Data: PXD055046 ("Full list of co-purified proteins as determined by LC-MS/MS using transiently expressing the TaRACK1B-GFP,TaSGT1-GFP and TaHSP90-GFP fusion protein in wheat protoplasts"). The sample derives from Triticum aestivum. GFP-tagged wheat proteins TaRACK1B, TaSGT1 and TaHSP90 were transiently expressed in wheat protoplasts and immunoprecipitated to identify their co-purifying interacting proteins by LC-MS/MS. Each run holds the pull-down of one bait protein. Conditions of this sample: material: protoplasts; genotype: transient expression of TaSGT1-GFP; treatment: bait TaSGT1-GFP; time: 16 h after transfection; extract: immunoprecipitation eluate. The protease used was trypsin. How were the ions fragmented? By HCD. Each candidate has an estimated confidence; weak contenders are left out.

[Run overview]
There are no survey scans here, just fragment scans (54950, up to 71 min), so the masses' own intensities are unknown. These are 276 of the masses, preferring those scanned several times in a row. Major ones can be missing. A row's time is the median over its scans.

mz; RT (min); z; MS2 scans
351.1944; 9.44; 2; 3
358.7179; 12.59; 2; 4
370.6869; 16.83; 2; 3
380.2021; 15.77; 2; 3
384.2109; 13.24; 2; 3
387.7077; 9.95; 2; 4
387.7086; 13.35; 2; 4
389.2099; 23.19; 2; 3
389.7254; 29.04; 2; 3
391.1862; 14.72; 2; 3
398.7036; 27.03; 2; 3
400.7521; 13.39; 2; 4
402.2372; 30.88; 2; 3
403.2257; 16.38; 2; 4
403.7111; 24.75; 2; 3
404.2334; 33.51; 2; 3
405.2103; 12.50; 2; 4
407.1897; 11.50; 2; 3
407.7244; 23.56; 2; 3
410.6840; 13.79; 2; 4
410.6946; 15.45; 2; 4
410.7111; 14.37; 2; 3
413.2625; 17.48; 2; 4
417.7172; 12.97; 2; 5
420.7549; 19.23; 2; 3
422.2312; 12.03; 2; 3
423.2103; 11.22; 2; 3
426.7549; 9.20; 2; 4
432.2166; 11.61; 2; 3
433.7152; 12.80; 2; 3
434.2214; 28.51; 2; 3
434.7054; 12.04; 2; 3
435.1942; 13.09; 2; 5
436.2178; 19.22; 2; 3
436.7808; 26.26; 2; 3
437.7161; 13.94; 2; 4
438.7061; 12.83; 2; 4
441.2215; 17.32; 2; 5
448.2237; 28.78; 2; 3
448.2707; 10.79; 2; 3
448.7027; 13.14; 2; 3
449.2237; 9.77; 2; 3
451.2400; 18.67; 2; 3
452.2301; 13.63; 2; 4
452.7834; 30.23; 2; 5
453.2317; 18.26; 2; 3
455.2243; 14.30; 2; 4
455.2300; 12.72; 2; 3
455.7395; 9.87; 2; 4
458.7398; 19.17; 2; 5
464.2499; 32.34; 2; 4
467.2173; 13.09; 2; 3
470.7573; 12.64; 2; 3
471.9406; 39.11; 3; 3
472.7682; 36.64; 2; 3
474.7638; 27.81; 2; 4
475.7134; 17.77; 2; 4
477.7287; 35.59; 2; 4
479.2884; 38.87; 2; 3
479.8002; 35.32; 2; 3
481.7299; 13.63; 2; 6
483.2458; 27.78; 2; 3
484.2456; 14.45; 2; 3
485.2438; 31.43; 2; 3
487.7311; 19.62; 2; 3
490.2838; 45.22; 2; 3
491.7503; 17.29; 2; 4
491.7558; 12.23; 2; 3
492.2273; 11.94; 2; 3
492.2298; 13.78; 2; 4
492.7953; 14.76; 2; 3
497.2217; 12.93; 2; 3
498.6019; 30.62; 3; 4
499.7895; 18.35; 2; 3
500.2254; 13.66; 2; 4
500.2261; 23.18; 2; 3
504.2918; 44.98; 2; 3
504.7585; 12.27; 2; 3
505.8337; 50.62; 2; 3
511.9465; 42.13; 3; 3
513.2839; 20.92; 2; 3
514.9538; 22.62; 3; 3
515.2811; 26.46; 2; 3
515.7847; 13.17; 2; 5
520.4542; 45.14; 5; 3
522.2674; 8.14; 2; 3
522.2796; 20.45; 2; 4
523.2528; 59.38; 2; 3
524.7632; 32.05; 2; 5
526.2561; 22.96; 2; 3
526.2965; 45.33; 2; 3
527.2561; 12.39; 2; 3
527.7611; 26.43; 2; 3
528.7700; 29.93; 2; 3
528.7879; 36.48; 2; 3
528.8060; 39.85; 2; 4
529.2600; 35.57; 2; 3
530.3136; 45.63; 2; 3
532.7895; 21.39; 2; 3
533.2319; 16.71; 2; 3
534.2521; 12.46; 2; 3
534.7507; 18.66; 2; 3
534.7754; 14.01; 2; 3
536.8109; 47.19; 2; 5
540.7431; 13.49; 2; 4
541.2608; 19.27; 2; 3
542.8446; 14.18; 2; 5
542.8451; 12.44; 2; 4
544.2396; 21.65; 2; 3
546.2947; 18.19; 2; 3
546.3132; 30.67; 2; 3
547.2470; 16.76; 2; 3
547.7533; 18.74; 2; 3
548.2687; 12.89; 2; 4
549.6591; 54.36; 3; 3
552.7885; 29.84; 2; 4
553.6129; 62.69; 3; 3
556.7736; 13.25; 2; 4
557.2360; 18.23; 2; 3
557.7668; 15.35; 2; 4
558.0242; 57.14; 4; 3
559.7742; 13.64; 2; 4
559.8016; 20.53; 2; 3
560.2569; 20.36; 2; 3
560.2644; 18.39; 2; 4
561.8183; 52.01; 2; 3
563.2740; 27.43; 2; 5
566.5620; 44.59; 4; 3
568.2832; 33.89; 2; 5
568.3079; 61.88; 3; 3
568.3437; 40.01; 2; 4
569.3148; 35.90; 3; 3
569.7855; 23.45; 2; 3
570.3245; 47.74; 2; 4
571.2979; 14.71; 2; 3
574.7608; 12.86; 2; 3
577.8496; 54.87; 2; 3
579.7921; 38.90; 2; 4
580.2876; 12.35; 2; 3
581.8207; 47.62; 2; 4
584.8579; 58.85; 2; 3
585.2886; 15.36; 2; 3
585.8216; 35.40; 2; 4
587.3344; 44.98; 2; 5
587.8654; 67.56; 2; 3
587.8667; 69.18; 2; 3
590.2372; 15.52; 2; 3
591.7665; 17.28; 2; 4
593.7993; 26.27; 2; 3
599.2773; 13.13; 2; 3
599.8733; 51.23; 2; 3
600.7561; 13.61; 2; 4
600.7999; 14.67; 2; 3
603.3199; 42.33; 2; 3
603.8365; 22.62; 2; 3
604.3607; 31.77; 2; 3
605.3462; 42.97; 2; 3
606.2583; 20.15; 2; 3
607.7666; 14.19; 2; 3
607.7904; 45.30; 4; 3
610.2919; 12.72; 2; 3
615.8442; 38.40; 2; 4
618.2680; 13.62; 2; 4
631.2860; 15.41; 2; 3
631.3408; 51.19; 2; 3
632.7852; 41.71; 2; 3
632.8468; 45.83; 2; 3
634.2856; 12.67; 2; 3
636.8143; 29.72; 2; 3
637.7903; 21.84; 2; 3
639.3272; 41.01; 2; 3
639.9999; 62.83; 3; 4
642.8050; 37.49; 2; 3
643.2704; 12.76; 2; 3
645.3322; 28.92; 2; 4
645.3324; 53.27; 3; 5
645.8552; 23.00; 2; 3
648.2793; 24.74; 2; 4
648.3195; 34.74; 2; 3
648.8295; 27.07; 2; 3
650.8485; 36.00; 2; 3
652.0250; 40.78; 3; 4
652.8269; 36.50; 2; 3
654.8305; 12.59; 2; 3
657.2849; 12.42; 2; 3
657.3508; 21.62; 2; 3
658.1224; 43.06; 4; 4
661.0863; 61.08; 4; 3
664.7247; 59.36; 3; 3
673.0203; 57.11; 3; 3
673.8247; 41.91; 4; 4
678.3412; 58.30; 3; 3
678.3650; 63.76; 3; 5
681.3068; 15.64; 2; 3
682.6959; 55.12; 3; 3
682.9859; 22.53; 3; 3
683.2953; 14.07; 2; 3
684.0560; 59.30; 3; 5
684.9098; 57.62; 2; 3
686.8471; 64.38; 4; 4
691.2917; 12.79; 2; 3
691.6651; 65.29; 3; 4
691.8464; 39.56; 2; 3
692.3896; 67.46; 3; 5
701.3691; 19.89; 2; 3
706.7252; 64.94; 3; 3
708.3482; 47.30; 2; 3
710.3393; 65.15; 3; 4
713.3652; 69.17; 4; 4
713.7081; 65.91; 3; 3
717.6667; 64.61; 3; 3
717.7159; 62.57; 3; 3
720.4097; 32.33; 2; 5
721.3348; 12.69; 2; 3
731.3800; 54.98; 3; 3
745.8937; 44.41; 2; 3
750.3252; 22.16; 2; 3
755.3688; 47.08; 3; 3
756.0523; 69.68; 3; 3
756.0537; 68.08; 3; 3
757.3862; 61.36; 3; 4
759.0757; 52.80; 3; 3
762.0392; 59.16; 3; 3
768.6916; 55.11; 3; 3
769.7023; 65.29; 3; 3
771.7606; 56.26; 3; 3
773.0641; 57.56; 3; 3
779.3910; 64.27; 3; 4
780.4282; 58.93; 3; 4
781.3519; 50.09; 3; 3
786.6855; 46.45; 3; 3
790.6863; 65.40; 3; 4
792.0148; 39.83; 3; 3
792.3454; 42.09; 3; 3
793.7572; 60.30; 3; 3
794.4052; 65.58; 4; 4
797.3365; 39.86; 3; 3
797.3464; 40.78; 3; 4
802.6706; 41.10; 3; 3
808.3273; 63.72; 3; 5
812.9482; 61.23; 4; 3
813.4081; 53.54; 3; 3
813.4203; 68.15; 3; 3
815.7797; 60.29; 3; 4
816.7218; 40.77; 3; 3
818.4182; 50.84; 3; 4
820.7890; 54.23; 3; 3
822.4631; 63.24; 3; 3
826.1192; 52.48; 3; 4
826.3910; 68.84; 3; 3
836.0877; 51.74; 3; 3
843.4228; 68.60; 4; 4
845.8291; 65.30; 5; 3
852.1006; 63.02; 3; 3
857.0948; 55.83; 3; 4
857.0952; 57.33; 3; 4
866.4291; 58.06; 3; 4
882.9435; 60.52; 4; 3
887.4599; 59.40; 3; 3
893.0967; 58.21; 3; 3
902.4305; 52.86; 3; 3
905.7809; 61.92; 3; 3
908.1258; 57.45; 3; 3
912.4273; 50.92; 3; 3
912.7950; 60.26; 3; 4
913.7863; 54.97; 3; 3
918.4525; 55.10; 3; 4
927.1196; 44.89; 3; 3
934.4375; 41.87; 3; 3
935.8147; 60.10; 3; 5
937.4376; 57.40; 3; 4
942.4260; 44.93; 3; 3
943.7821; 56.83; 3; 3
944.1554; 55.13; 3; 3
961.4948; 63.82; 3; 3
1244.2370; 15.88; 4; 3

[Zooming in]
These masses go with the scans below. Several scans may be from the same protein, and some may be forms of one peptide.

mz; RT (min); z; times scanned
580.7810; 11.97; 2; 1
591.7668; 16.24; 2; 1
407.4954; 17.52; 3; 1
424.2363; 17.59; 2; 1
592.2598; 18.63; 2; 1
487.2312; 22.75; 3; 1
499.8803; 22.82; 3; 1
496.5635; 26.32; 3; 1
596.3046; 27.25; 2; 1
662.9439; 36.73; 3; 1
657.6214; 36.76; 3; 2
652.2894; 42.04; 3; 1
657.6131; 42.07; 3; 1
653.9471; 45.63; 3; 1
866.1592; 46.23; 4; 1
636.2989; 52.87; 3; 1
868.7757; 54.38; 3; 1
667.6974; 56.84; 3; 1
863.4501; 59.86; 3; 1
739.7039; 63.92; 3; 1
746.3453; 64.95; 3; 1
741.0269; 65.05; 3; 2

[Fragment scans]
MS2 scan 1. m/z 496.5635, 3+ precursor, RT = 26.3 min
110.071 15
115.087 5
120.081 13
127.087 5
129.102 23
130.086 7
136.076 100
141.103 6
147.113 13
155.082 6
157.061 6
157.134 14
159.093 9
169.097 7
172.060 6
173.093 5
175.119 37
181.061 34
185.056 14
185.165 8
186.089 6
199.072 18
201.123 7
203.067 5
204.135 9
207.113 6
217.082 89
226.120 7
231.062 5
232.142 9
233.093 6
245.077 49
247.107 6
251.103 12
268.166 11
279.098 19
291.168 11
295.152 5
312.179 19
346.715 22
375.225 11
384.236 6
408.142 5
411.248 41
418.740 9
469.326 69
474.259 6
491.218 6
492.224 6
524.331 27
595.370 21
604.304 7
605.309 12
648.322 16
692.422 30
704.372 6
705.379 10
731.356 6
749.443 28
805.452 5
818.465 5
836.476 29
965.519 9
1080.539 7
Hits:
1. DEYDESGPAIVHR: 0.99
From: a variant or close relative of Actin (CFC21_074744, A0A9R1KWK8)
Fragment assignments: 175.119: y1; 312.179: y2; 411.248: y3; 524.331: y4; 595.370: y5; 692.422: y6; 346.715: y6^2+; 749.443: y7; 375.225: y7^2+; 836.476: y8; 418.740: y8^2+; 965.519: y9; 1080.539: y10; 245.077: b2; 408.142: b3; 295.152: y2-NH3; 818.465: y8-H2O; 474.259: y9-H2O^2+; 217.082: a2; 127.087: GP-CO internal; 141.103: PA-CO internal; 155.082: GP internal; 169.097: PA internal; 226.120: GPA internal; 251.103: YD-CO internal; 279.098: YD internal; 110.071: imm(H); 136.076: imm(Y)

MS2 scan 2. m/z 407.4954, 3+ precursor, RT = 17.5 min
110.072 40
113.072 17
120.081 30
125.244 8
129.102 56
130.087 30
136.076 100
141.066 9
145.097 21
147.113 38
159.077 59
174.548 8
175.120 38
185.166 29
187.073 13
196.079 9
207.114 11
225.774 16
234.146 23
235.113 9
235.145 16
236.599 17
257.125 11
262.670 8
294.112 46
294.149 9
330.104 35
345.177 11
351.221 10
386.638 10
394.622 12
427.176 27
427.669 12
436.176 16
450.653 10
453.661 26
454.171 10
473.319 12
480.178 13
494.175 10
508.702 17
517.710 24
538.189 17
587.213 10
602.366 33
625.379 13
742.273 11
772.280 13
Hits:
1. DAYVGDEAQSK, carrying a calcium ion in place of two protons (+37.947 Da) at an undetermined site: 0.90
From: Actin (CFC21_074744, A0A9R1KWK8)
Fragment assignments: 147.113: y1; 234.146: y2; 772.280: y7; 386.638: y7^2+; 436.176: y8^2+; 517.710: y9^2+; 187.073: b2; 129.102: y1-H2O; 130.087: y1-NH3; 345.177: y3-NH3; 427.176: y8-H2O^2+; 427.669: y8-NH3^2+; 508.702: y9-H2O^2+; 159.077: a2; 136.076: imm(Y)

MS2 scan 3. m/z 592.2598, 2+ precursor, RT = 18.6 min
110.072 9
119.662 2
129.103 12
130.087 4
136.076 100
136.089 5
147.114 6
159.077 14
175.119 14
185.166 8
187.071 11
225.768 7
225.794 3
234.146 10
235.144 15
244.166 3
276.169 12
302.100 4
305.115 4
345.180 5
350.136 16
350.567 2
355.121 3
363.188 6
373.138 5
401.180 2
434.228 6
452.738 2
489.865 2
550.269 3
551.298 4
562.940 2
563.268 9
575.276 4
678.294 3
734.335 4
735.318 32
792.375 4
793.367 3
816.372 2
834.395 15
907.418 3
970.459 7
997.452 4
Relative to scan 2, the neutral mass is about 36.96 Da lighter. Shared peaks include that scan's b2, y1 and y2. Moved by the same mass: scan 2's y7 to 735.318.
Hits:
1. DAYVGDEAQ[Deamidated]SK: 0.99
From: Actin (CFC21_074744, A0A9R1KWK8)
Fragment assignments: 147.114: y1; 234.146: y2; 363.188: y3; 434.228: y4; 563.268: y5; 678.294: y6; 735.318: y7; 834.395: y8; 997.452: y9; 187.071: b2; 350.136: b3; 129.103: y1-H2O; 130.087: y1-NH3; 345.180: y3-H2O; 816.372: y8-H2O; 159.077: a2; 302.100: GDE internal; 373.138: GDEA internal; 136.076: imm(Y)

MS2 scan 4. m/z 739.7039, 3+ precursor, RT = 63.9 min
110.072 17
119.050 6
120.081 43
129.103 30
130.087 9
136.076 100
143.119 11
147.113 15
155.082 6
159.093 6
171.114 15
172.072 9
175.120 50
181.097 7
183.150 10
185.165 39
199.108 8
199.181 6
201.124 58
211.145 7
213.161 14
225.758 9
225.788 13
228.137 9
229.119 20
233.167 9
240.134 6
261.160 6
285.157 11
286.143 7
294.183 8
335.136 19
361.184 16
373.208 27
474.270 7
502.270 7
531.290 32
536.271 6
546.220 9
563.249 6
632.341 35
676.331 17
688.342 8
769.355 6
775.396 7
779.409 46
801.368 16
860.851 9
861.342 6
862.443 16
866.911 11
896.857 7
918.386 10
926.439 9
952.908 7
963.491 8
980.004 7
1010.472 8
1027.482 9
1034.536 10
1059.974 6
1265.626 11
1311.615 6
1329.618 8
Hits:
1. DLYGNIVLSGGTTM[Oxidation]FTGIADR: 0.90
From: a variant or close relative of Actin (CFC21_074744, A0A9R1KWK8)
Fragment assignments: 175.120: y1; 361.184: y3; 181.097: y3^2+; 474.270: y4; 531.290: y5; 632.341: y6; 779.409: y7; 926.439: y8; 1027.482: y9; 1329.618: y13; 229.119: b2; 563.249: b5; 676.331: b6; 775.396: b7; 862.443: y8-CH4SO; 963.491: y9-CH4SO; 1010.472: y9-NH3; 1311.615: y13-H2O; 546.220: b5-NH3; 201.124: a2; 143.119: GI-CO internal; 171.114: GI internal; 172.072: GN internal; 185.165: IV-CO internal; 213.161: IV internal; 228.137: NI internal; 285.157: GNI internal; 335.136: YGN internal; 120.081: imm(F); 136.076: imm(Y)

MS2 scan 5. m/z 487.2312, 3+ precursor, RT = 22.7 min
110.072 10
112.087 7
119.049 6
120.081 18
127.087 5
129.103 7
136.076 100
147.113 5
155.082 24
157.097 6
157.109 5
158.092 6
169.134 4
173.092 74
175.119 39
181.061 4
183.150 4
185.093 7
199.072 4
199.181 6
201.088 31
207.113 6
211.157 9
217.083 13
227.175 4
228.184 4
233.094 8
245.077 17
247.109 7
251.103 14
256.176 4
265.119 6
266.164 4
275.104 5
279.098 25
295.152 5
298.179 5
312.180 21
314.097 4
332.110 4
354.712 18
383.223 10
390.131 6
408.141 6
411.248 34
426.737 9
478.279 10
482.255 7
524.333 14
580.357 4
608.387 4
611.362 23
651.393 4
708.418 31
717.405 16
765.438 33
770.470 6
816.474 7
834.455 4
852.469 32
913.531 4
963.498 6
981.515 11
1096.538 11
Hits:
1. AEYDESGPSIVHR: 0.99
From: a variant or close relative of Actin (CFC21_074744, A0A9R1KWK8)
Fragment assignments: 175.119: y1; 312.180: y2; 411.248: y3; 524.333: y4; 611.362: y5; 708.418: y6; 354.712: y6^2+; 765.438: y7; 383.223: y7^2+; 852.469: y8; 426.737: y8^2+; 981.515: y9; 1096.538: y10; 201.088: b2; 157.109: y1-H2O; 158.092: y1-NH3; 295.152: y2-NH3; 834.455: y8-H2O; 963.498: y9-H2O; 482.255: y9-H2O^2+; 173.092: a2; 127.087: GP-CO internal; 155.082: GP internal; 157.097: PS-CO internal; 185.093: PS internal; 199.072: ES-H2O internal; 217.083: ES internal; 245.077: DE internal; 251.103: YD-CO internal; 279.098: YD internal; 298.179: PSI internal; 314.097: DES-H2O internal; 332.110: DES internal; 390.131: EYD-H2O internal; 408.141: EYD internal; 110.072: imm(H); 112.087: imm(R-NH3); 136.076: imm(Y)
Apparently also in the isolation window: RVPLNAFR (2+), giving 256.176: b2; 580.357: b5; 651.393: b6; 717.405: y6; 816.474: y7

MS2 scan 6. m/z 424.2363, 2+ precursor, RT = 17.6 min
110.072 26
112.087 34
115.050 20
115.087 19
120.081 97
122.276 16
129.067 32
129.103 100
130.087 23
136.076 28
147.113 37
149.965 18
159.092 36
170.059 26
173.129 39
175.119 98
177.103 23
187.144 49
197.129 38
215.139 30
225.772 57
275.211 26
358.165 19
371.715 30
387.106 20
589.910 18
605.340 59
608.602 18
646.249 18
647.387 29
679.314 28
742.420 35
Hits: no confident match

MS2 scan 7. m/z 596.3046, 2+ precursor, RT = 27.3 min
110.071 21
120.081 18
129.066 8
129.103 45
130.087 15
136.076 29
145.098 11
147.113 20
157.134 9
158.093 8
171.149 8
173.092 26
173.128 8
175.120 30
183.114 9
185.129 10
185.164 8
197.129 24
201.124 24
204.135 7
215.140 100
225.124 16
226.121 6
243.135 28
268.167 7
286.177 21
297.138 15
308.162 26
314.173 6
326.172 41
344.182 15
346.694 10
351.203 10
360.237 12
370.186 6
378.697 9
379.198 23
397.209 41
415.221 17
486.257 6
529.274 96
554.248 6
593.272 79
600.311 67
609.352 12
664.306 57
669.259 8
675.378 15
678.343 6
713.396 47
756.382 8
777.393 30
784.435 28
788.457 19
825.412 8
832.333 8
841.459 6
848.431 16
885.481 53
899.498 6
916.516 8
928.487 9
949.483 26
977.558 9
Hits:
1. EITALAPSSM[Oxidation]R: 0.99
From: a variant or close relative of Actin (CFC21_074744, A0A9R1KWK8)
Fragment assignments: 175.120: y1; 593.272: y5; 297.138: y5^2+; 664.306: y6; 777.393: y7; 848.431: y8; 949.483: y9; 243.135: b2; 344.182: b3; 415.221: b4; 158.093: y1-NH3; 529.274: y5-CH4SO; 600.311: y6-CH4SO; 713.396: y7-CH4SO; 784.435: y8-CH4SO; 885.481: y9-CH4SO; 225.124: b2-H2O; 326.172: b3-H2O; 397.209: b4-H2O; 215.140: a2; 268.167: ITA-H2O internal; 286.177: ITA internal

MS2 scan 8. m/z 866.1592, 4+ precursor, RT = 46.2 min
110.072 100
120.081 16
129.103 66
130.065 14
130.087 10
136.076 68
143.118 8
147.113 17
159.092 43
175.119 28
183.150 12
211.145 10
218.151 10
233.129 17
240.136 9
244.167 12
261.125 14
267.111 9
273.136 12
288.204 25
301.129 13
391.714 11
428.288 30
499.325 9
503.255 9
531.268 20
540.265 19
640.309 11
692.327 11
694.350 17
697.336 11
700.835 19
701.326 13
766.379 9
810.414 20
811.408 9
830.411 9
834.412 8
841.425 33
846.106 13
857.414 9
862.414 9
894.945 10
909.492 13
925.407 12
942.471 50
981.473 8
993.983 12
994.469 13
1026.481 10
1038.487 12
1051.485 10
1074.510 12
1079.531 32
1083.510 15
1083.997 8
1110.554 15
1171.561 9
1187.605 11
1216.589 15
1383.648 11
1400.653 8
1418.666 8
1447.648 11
Hits:
1. YPIEHGIVSNWDDM[Oxidation]EKIW[Oxidation]HHTFYNELR: 0.80
2. YPIEHGIVSNW[Oxidation]DDMEKIW[Oxidation]HHTFYNELR: 0.05
The peaks do not settle the modification site.
From: Actin (CFC21_074744, A0A9R1KWK8)
Fragment assignments, assuming the first: 175.119: y1; 288.204: y2; 694.350: y5; 841.425: y6; 942.471: y7; 1079.531: y8; 540.265: y8^2+; 1216.589: y9; 1418.666: y10; 766.379: y11^2+; 830.411: y12^2+; 894.945: y13^2+; 1083.510: y16^2+; 261.125: b2; 503.255: b4; 640.309: b5; 697.336: b6; 810.414: b7; 909.492: b8; 1110.554: b10; 531.268: y8-H2O^2+; 1400.653: y10-H2O; 700.835: y10-H2O^2+; 701.326: y10-NH3^2+; 233.129: a2; 183.150: PI-CO internal; 211.145: PI internal; 267.111: EH internal; 273.136: NW-CO internal; 301.129: NW internal; 110.072: imm(H); 120.081: imm(F); 136.076: imm(Y); 159.092: imm(W)

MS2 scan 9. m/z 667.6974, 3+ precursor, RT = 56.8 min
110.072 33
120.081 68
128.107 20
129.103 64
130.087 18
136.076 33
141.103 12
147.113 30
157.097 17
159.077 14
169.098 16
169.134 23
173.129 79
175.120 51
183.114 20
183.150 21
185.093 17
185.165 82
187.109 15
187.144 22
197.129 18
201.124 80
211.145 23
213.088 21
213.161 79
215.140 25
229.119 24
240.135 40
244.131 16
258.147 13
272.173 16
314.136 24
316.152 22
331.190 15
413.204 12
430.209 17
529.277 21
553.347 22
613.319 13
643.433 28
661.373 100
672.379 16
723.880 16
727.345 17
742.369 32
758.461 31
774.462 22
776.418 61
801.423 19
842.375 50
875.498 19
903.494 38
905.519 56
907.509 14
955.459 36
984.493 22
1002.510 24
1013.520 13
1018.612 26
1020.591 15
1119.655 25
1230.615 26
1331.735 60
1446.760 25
Hits:
1. LVSPSEVSVDLVDGGSTIVK: 0.90
From: Dihydrolipoyl dehydrogenase (LOC123114079, W5A874)
Fragment assignments: 147.113: y1; 776.418: y8; 213.161: b2; 613.319: b6; 1013.520: b10; 129.103: y1-H2O; 130.087: y1-NH3; 185.165: a2
Apparently also in the isolation window: RPASFLEGGSVEIPEFLR (3+), giving 175.120: y1; 661.373: y5; 903.494: y7; 1002.510: b10; 1230.615: b12

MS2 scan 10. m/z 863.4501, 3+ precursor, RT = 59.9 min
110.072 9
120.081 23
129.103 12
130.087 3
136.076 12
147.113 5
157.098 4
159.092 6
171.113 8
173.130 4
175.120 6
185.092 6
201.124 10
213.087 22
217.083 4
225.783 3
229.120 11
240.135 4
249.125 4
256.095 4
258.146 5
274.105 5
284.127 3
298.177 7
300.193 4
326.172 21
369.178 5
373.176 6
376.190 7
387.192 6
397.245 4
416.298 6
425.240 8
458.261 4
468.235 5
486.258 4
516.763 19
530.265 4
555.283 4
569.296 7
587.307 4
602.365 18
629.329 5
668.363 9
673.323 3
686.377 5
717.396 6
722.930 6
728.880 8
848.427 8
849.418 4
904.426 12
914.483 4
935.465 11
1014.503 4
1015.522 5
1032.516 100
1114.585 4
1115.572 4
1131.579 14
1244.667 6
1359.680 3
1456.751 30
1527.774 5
Hits:
1. LGSEVTVVEFAPDIVPSMDGEIRK: 0.99
From: Dihydrolipoyl dehydrogenase (LOC123114079, W5A874)
Fragment assignments: 147.113: y1; 416.298: y3; 602.365: y5; 717.396: y6; 848.427: y7; 935.465: y8; 468.235: y8^2+; 1032.516: y9; 516.763: y9^2+; 1131.579: y10; 1244.667: y11; 1359.680: y12; 1456.751: y13; 728.880: y13^2+; 1527.774: y14; 171.113: b2; 258.146: b3; 387.192: b4; 486.258: b5; 587.307: b6; 686.377: b7; 914.483: b9; 129.103: y1-H2O; 130.087: y1-NH3; 1014.503: y9-H2O; 240.135: b3-H2O; 369.178: b4-H2O; 569.296: b6-H2O; 668.363: b7-H2O; 1114.585: b11-H2O; 458.261: a5; 157.098: PS-CO internal; 173.130: VT-CO internal; 185.092: PS internal; 201.124: VT internal; 213.087: PD internal; 217.083: SE internal; 229.120: EV internal; 256.095: GSE-H2O internal; 274.105: GSE internal; 284.127: APD internal; 300.193: VTV internal; 326.172: PDI internal; 373.176: GSEV internal; 376.190: VEF internal; 397.245: IVPS internal; 425.240: PDIV internal; 120.081: imm(F)

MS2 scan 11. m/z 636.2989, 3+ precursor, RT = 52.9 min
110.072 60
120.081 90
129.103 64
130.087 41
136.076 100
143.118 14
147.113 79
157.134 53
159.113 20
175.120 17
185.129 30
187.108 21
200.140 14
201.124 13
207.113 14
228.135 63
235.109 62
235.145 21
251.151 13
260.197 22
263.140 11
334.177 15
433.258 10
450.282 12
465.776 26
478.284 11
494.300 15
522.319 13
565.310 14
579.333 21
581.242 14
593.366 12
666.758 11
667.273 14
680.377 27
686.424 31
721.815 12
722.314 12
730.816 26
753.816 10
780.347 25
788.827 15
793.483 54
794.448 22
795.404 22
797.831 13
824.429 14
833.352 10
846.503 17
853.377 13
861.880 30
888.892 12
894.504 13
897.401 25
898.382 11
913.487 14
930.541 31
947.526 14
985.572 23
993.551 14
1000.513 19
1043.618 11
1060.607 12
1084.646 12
Hits:
1. LAYVALDYEQELENAK + a potassium ion in place of a proton (+37.956 Da) (site open): 0.35
2. other: 0.65
From: a variant or close relative of Actin (CFC21_074744, A0A9R1KWK8), if the peptide is right
Fragment assignments: 147.113: y1; 581.242: y9^2+; 730.816: y12^2+; 780.347: y13^2+; 861.880: y14^2+; 897.401: y15^2+; 185.129: b2; 129.103: y1-H2O; 130.087: y1-NH3; 200.140: y2-H2O; 201.124: y2-NH3; 721.815: y12-H2O^2+; 853.377: y14-NH3^2+; 888.892: y15-NH3^2+; 157.134: a2; 334.177: AYV internal; 136.076: imm(Y); 722.314: y12-H2O^2+ iso1

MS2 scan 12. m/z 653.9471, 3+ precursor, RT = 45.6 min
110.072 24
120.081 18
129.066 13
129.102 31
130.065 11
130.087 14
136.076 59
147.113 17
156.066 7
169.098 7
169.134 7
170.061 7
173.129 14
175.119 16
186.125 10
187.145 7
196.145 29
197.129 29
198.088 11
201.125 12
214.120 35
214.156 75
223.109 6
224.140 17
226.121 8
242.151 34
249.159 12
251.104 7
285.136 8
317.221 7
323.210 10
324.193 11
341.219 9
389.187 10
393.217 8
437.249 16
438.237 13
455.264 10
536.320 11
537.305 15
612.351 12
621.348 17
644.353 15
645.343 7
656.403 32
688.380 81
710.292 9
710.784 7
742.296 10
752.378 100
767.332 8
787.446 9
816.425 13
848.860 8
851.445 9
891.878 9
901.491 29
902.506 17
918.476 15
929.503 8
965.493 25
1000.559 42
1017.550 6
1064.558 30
Hits: unidentified

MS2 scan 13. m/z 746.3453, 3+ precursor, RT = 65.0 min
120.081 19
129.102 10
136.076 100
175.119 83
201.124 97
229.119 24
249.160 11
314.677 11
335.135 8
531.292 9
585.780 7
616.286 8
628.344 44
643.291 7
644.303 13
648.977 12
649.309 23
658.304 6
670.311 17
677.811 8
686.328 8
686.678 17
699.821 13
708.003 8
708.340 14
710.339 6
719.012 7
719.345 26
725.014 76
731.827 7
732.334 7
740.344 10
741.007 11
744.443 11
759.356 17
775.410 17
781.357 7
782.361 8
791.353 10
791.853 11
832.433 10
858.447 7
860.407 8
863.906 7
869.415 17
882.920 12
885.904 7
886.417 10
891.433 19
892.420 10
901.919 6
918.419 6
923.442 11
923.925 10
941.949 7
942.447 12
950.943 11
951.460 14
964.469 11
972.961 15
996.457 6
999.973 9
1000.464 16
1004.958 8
Hits: unidentified

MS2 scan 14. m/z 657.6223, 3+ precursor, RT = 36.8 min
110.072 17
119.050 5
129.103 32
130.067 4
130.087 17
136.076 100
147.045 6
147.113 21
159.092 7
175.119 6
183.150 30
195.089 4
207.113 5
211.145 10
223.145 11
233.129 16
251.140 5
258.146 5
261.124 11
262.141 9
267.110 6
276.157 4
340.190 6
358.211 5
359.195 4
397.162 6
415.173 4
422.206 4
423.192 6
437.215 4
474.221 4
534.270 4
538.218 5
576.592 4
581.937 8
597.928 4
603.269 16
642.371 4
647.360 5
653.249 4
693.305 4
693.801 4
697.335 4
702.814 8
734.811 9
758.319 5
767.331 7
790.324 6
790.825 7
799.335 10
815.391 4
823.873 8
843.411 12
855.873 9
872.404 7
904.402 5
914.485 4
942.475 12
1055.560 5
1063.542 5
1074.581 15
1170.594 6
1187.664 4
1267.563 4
Hits:
1. YPIEHGIVSNWDDM[Oxidation]EK and a sodium ion in place of a proton (+21.982 Da), position not fixed by the fragments: 0.90
From: Actin (CFC21_074744, A0A9R1KWK8)
Fragment assignments: 147.113: y1; 276.157: y2; 423.192: y3; 538.218: y4; 734.811: y12^2+; 799.335: y13^2+; 855.873: y14^2+; 904.402: y15^2+; 603.269: y15^3+; 261.124: b2; 697.335: b6; 129.103: y1-H2O; 130.087: y1-NH3; 258.146: y2-H2O; 130.067: y2-NH3^2+; 359.195: y3-CH4SO; 474.221: y4-CH4SO; 1267.563: y11-CH4SO; 702.814: y12-CH4SO^2+; 767.331: y13-CH4SO^2+; 790.324: y13-H2O^2+; 790.825: y13-NH3^2+; 823.873: y14-CH4SO^2+; 872.404: y15-CH4SO^2+; 233.129: a2; 183.150: PI-CO internal; 195.089: HG internal; 211.145: PI internal; 267.110: EH internal; 340.190: PIE internal; 437.215: IEHG internal; 534.270: PIEHG internal; 110.072: imm(H); 136.076: imm(Y); 159.092: imm(W)

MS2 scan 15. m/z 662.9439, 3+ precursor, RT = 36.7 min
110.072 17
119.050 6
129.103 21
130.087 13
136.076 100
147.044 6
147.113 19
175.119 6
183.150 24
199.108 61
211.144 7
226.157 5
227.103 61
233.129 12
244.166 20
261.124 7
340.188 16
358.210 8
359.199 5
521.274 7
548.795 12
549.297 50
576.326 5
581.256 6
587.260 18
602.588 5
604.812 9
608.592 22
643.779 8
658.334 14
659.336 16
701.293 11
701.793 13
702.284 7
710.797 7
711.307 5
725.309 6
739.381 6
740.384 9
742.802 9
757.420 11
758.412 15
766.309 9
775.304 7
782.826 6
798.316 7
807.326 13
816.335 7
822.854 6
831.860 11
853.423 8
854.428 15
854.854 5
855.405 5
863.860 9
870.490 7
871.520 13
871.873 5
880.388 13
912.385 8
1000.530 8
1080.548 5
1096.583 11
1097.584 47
Hits:
1. YPIEHGIVSNWDDM[Oxidation]EK with a calcium ion in place of two protons (+37.947 Da) (unlocalised): 0.35
2. other: 0.65
From: Actin (CFC21_074744, A0A9R1KWK8), if the peptide is right
Fragment assignments: 147.113: y1; 863.860: y14^2+; 912.385: y15^2+; 608.592: y15^3+; 261.124: b2; 725.309: b12^2+; 782.826: b13^2+; 129.103: y1-H2O; 130.087: y1-NH3; 798.316: y13-H2O^2+; 831.860: y14-CH4SO^2+; 854.854: y14-H2O^2+; 880.388: y15-CH4SO^2+; 233.129: a2; 110.072: imm(H); 136.076: imm(Y)

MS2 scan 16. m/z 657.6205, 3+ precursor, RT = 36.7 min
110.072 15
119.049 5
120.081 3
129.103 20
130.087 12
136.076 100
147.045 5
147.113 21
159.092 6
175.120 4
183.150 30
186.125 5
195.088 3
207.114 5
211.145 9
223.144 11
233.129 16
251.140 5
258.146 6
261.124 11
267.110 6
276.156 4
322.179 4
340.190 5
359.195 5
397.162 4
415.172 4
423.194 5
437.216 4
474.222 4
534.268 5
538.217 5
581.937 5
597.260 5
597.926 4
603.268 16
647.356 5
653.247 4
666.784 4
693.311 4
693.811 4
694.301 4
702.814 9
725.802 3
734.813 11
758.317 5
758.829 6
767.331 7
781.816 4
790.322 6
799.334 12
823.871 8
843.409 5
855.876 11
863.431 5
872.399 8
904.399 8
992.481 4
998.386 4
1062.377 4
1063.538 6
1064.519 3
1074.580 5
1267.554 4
Same precursor as scan 14 and at about the same time. Shared peaks include that scan's y2, y3, y4, y12^2+, y13^2+, y14^2+, y15^2+ and y15^3+.
Hits:
1. YPIEHGIVSNWDDM[Oxidation]EK plus a sodium ion in place of a proton (+21.982 Da), site not determined: 0.90
From: Actin (CFC21_074744, A0A9R1KWK8)
Fragment assignments: 147.113: y1; 276.156: y2; 423.194: y3; 538.217: y4; 1062.377: y8; 734.813: y12^2+; 799.334: y13^2+; 855.876: y14^2+; 904.399: y15^2+; 603.268: y15^3+; 261.124: b2; 129.103: y1-H2O; 130.087: y1-NH3; 258.146: y2-H2O; 359.195: y3-CH4SO; 474.222: y4-CH4SO; 998.386: y8-CH4SO; 1267.554: y11-CH4SO; 702.814: y12-CH4SO^2+; 725.802: y12-H2O^2+; 767.331: y13-CH4SO^2+; 790.322: y13-H2O^2+; 823.871: y14-CH4SO^2+; 872.399: y15-CH4SO^2+; 233.129: a2; 183.150: PI-CO internal; 195.088: HG internal; 211.145: PI internal; 267.110: EH internal; 322.179: PIE-H2O internal; 340.190: PIE internal; 437.216: IEHG internal; 534.268: PIEHG internal; 647.356: PIEHGI internal; 110.072: imm(H); 136.076: imm(Y); 159.092: imm(W)

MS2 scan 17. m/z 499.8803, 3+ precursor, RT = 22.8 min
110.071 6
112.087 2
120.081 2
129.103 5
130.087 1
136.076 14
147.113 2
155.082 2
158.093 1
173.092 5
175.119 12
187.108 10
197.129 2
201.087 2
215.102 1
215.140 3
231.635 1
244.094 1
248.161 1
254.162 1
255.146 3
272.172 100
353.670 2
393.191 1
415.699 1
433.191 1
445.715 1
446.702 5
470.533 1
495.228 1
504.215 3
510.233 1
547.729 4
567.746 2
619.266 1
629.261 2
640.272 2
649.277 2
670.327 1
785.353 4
Hits:
1. AEYDESGPSIVHR, carrying a calcium ion in place of two protons (+37.947 Da) at an undetermined site: 0.40
2. other: 0.60
From: a variant or close relative of Actin (CFC21_074744, A0A9R1KWK8), if the peptide is right
Fragment assignments: 175.119: y1; 510.233: y9^2+; 567.746: y10^2+; 649.277: y11^2+; 201.087: b2; 158.093: y1-NH3; 640.272: y11-H2O^2+; 173.092: a2; 110.071: imm(H); 112.087: imm(R-NH3); 136.076: imm(Y)

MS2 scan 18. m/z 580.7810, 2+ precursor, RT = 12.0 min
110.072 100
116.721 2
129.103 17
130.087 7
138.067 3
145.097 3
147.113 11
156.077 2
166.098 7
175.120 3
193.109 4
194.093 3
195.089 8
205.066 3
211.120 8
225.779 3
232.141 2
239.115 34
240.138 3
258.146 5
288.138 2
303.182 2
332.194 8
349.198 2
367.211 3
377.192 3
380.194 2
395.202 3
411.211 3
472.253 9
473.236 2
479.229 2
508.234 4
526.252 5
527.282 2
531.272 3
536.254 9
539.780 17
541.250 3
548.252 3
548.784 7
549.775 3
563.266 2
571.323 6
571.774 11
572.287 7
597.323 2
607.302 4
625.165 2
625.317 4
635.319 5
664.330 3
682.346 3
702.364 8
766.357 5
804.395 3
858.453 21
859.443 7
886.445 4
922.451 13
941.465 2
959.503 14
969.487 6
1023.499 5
Hits:
1. HTGVMVGM[Oxidation]GQK: 0.99
From: Actin (CFC21_074744, A0A9R1KWK8)
Fragment assignments: 147.113: y1; 332.194: y3; 479.229: y4; 536.254: y5; 635.319: y6; 766.357: y7; 922.451: y9; 1023.499: y10; 239.115: b2; 395.202: b4; 625.317: b6; 129.103: y1-H2O; 130.087: y1-NH3; 258.146: y2-NH3; 472.253: y5-CH4SO; 571.323: y6-CH4SO; 702.364: y7-CH4SO; 858.453: y9-CH4SO; 959.503: y10-CH4SO; 377.192: b4-H2O; 508.234: b5-H2O; 607.302: b6-H2O; 664.330: b7-H2O; 211.120: a2; 367.211: a4; 597.323: a6; 548.784: prec-CH4SO^2+; 571.774: prec-H2O^2+; 205.066: GM[Oxidation] internal; 288.138: GVM internal; 110.072: imm(H)

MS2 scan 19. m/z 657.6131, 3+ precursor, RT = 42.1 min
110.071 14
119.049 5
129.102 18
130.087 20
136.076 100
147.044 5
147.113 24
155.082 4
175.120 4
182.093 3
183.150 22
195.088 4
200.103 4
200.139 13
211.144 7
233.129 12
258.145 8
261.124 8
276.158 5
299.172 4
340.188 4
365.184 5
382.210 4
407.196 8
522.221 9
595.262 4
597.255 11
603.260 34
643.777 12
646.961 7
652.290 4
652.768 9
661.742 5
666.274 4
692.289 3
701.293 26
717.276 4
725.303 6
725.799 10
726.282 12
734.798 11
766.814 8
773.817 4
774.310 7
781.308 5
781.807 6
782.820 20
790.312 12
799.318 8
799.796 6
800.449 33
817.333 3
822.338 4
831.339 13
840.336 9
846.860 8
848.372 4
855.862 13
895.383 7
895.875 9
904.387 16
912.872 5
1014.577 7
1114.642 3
Same precursor as scan 16, but 5 min later. A modification may sit on another residue here, which would move the fragments between the two sites. Recurring here: that scan's b2, y1, y2, y12^2+, y13^2+, y14^2+, y15^2+ and y15^3+.
Hits:
1. YPIEHGIVSNWDDMEK plus a calcium ion in place of two protons (+37.947 Da), site not determined: 0.90
From: Actin (CFC21_074744, A0A9R1KWK8)
Fragment assignments: 147.113: y1; 276.158: y2; 407.196: y3; 522.221: y4; 666.274: y11^2+; 734.798: y12^2+; 799.318: y13^2+; 855.862: y14^2+; 904.387: y15^2+; 603.260: y15^3+; 261.124: b2; 782.820: b13^2+; 912.872: b15^2+; 129.102: y1-H2O; 130.087: y1-NH3; 258.145: y2-H2O; 725.799: y12-H2O^2+; 726.282: y12-NH3^2+; 790.312: y13-H2O^2+; 846.860: y14-H2O^2+; 895.383: y15-H2O^2+; 895.875: y15-NH3^2+; 773.817: b13-H2O^2+; 774.310: b13-NH3^2+; 233.129: a2; 183.150: PI-CO internal; 195.088: HG internal; 211.144: PI internal; 340.188: PIE internal; 110.071: imm(H); 136.076: imm(Y)

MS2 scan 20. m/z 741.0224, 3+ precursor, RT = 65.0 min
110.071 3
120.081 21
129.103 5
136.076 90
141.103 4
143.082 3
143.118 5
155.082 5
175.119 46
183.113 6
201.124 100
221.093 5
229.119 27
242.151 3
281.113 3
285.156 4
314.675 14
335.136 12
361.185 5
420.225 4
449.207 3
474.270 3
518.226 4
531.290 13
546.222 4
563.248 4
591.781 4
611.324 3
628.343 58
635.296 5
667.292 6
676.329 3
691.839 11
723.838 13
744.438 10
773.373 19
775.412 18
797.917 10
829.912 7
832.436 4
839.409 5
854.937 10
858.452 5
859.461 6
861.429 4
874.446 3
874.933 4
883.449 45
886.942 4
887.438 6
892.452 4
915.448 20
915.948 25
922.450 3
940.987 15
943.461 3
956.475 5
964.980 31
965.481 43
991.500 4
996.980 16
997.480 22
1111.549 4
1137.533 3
Hits: no reliable match

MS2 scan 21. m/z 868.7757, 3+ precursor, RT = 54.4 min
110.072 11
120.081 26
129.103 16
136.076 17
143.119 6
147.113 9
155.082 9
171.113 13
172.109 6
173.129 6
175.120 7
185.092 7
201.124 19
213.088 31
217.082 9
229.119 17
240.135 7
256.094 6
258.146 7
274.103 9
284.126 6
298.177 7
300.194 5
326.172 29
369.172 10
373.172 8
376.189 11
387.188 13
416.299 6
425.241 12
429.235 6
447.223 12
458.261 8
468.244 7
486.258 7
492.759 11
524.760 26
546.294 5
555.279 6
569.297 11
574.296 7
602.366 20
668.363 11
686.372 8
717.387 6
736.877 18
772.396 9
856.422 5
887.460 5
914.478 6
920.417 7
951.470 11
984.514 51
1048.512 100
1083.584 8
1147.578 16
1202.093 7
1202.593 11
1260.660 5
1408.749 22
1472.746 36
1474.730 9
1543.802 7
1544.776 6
Relative to scan 10, the neutral mass is about 15.98 Da heavier. Recurring here: scan 10's b4, b5, b7, b9, y1, y3, y5 and y6. Moved by the same mass, divided by the ion's charge: scan 10's y9 to 1048.512, y9^2+ to 524.760, y10 to 1147.578, y11 to 1260.660, y13 to 1472.746.
Hits:
1. LGSEVTVVEFAPDIVPSM[Oxidation]DGEIRK: 0.99
From: Dihydrolipoyl dehydrogenase (LOC123114079, W5A874)
Fragment assignments: 147.113: y1; 416.299: y3; 602.366: y5; 717.387: y6; 951.470: y8; 1048.512: y9; 524.760: y9^2+; 1147.578: y10; 574.296: y10^2+; 1260.660: y11; 1472.746: y13; 736.877: y13^2+; 1543.802: y14; 772.396: y14^2+; 171.113: b2; 258.146: b3; 387.188: b4; 486.258: b5; 686.372: b7; 914.478: b9; 129.103: y1-H2O; 887.460: y8-CH4SO; 984.514: y9-CH4SO; 492.759: y9-CH4SO^2+; 1083.584: y10-CH4SO; 1408.749: y13-CH4SO; 240.135: b3-H2O; 369.172: b4-H2O; 468.244: b5-H2O; 569.297: b6-H2O; 668.363: b7-H2O; 143.119: a2; 458.261: a5; 173.129: VT-CO internal; 185.092: PS internal; 201.124: VT internal; 213.088: PD internal; 217.082: SE internal; 229.119: EV internal; 256.094: GSE-H2O internal; 274.103: GSE internal; 284.126: APD internal; 300.194: VTV internal; 326.172: PDI internal; 373.172: GSEV internal; 376.189: VEF internal; 425.241: PDIV internal; 429.235: EVTV internal; 447.223: VEFA internal; 120.081: imm(F)

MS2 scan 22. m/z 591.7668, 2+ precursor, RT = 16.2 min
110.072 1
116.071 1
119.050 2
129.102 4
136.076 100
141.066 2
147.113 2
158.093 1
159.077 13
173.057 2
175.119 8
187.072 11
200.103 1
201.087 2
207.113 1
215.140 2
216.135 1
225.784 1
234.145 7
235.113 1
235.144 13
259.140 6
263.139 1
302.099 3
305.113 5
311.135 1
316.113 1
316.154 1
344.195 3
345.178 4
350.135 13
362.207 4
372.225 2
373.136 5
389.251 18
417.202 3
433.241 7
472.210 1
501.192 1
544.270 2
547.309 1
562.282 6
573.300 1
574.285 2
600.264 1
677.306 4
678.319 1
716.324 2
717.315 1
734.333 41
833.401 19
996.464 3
Compared with scan 3, the neutral mass is about 0.99 Da lighter. Recurring here: scan 3's b2, b3, y1 and y2. Moved by the same mass: scan 3's y3 to 362.207, y4 to 433.241, y5 to 562.282, y6 to 677.306, y7 to 734.333.
Hits:
1. DAYVGDEAQSK: 0.99
From: Actin (CFC21_074744, A0A9R1KWK8)
Fragment assignments: 147.113: y1; 234.145: y2; 362.207: y3; 433.241: y4; 562.282: y5; 677.306: y6; 734.333: y7; 833.401: y8; 417.202: y8^2+; 996.464: y9; 187.072: b2; 350.135: b3; 129.102: y1-H2O; 216.135: y2-H2O; 344.195: y3-H2O; 345.178: y3-NH3; 544.270: y5-H2O; 716.324: y7-H2O; 159.077: a2; 173.057: GD internal; 200.103: AQ internal; 201.087: EA internal; 235.144: YV-CO internal; 263.139: YV internal; 302.099: GDE internal; 316.113: DEA internal; 373.136: GDEA internal; 136.076: imm(Y)

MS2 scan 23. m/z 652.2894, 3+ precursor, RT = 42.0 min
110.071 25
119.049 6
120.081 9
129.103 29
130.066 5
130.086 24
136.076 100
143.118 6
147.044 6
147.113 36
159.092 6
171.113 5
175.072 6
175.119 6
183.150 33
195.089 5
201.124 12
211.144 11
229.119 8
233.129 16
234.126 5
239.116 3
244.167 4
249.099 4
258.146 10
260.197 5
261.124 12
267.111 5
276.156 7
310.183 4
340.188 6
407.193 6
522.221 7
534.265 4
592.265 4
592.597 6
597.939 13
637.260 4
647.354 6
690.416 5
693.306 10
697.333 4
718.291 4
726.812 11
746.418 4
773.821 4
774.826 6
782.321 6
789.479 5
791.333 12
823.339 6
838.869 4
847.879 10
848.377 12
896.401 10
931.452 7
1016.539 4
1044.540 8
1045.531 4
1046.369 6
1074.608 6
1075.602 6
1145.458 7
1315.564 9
Hits: no reliable match

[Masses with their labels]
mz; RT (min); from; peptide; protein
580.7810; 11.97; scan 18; HTGVMVGM[Oxidation]GQK; Actin (A0A9R1KWK8)
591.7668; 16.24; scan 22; DAYVGDEAQSK; Actin (A0A9R1KWK8)
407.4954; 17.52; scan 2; DAYVGDEAQSK and a calcium ion in place of two protons (+37.947 Da), position not fixed by the fragments; Actin (A0A9R1KWK8)
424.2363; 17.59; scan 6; unknown; -
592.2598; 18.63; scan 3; DAYVGDEAQ[Deamidated]SK; Actin (A0A9R1KWK8)
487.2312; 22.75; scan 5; AEYDESGPSIVHR; a variant or close relative of Actin (A0A9R1KWK8)
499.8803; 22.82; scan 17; AEYDESGPSIVHR and a calcium ion in place of two protons (+37.947 Da), position not fixed by the fragments (only a guess); a variant or close relative of Actin (A0A9R1KWK8), if the peptide is right
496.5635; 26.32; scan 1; DEYDESGPAIVHR; a variant or close relative of Actin (A0A9R1KWK8)
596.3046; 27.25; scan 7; EITALAPSSM[Oxidation]R; a variant or close relative of Actin (A0A9R1KWK8)
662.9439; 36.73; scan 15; YPIEHGIVSNWDDM[Oxidation]EK + a calcium ion in place of two protons (+37.947 Da) (site open) (only a guess); Actin (A0A9R1KWK8), if the peptide is right
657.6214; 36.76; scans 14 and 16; YPIEHGIVSNWDDM[Oxidation]EK and a sodium ion in place of a proton (+21.982 Da), position not fixed by the fragments; Actin (A0A9R1KWK8)
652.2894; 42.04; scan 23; unknown; -
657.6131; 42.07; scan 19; YPIEHGIVSNWDDMEK, carrying a calcium ion in place of two protons (+37.947 Da) at an undetermined site; Actin (A0A9R1KWK8)
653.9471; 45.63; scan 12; unknown; -
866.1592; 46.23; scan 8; YPIEHGIVSNWDDM[Oxidation]EKIW[Oxidation]HHTFYNELR (site uncertain); Actin (A0A9R1KWK8)
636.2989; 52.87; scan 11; LAYVALDYEQELENAK with a potassium ion in place of a proton (+37.956 Da) (unlocalised) (only a guess); a variant or close relative of Actin (A0A9R1KWK8), if the peptide is right
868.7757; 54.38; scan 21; LGSEVTVVEFAPDIVPSM[Oxidation]DGEIRK; Dihydrolipoyl dehydrogenase (W5A874)
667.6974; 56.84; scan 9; LVSPSEVSVDLVDGGSTIVK; Dihydrolipoyl dehydrogenase (W5A874)
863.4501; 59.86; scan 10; LGSEVTVVEFAPDIVPSMDGEIRK; Dihydrolipoyl dehydrogenase (W5A874)
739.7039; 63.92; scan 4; DLYGNIVLSGGTTM[Oxidation]FTGIADR; a variant or close relative of Actin (A0A9R1KWK8)
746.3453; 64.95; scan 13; unknown; -
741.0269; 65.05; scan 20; unknown; -

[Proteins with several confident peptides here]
- Scans 1, 2, 3, 4, 5, 7, 8, 14, 16, 18, 19 and 22: 8 peptides of Actin (CFC21_074744, A0A9R1KWK8) or of its close relatives. Scans 11, 15 and 17 may belong here too.
- Scans 9, 10 and 21: 2 peptides of Dihydrolipoyl dehydrogenase (LOC123114079, W5A874). These scans cover residues 152-171 and 231-254 of its 502 residues.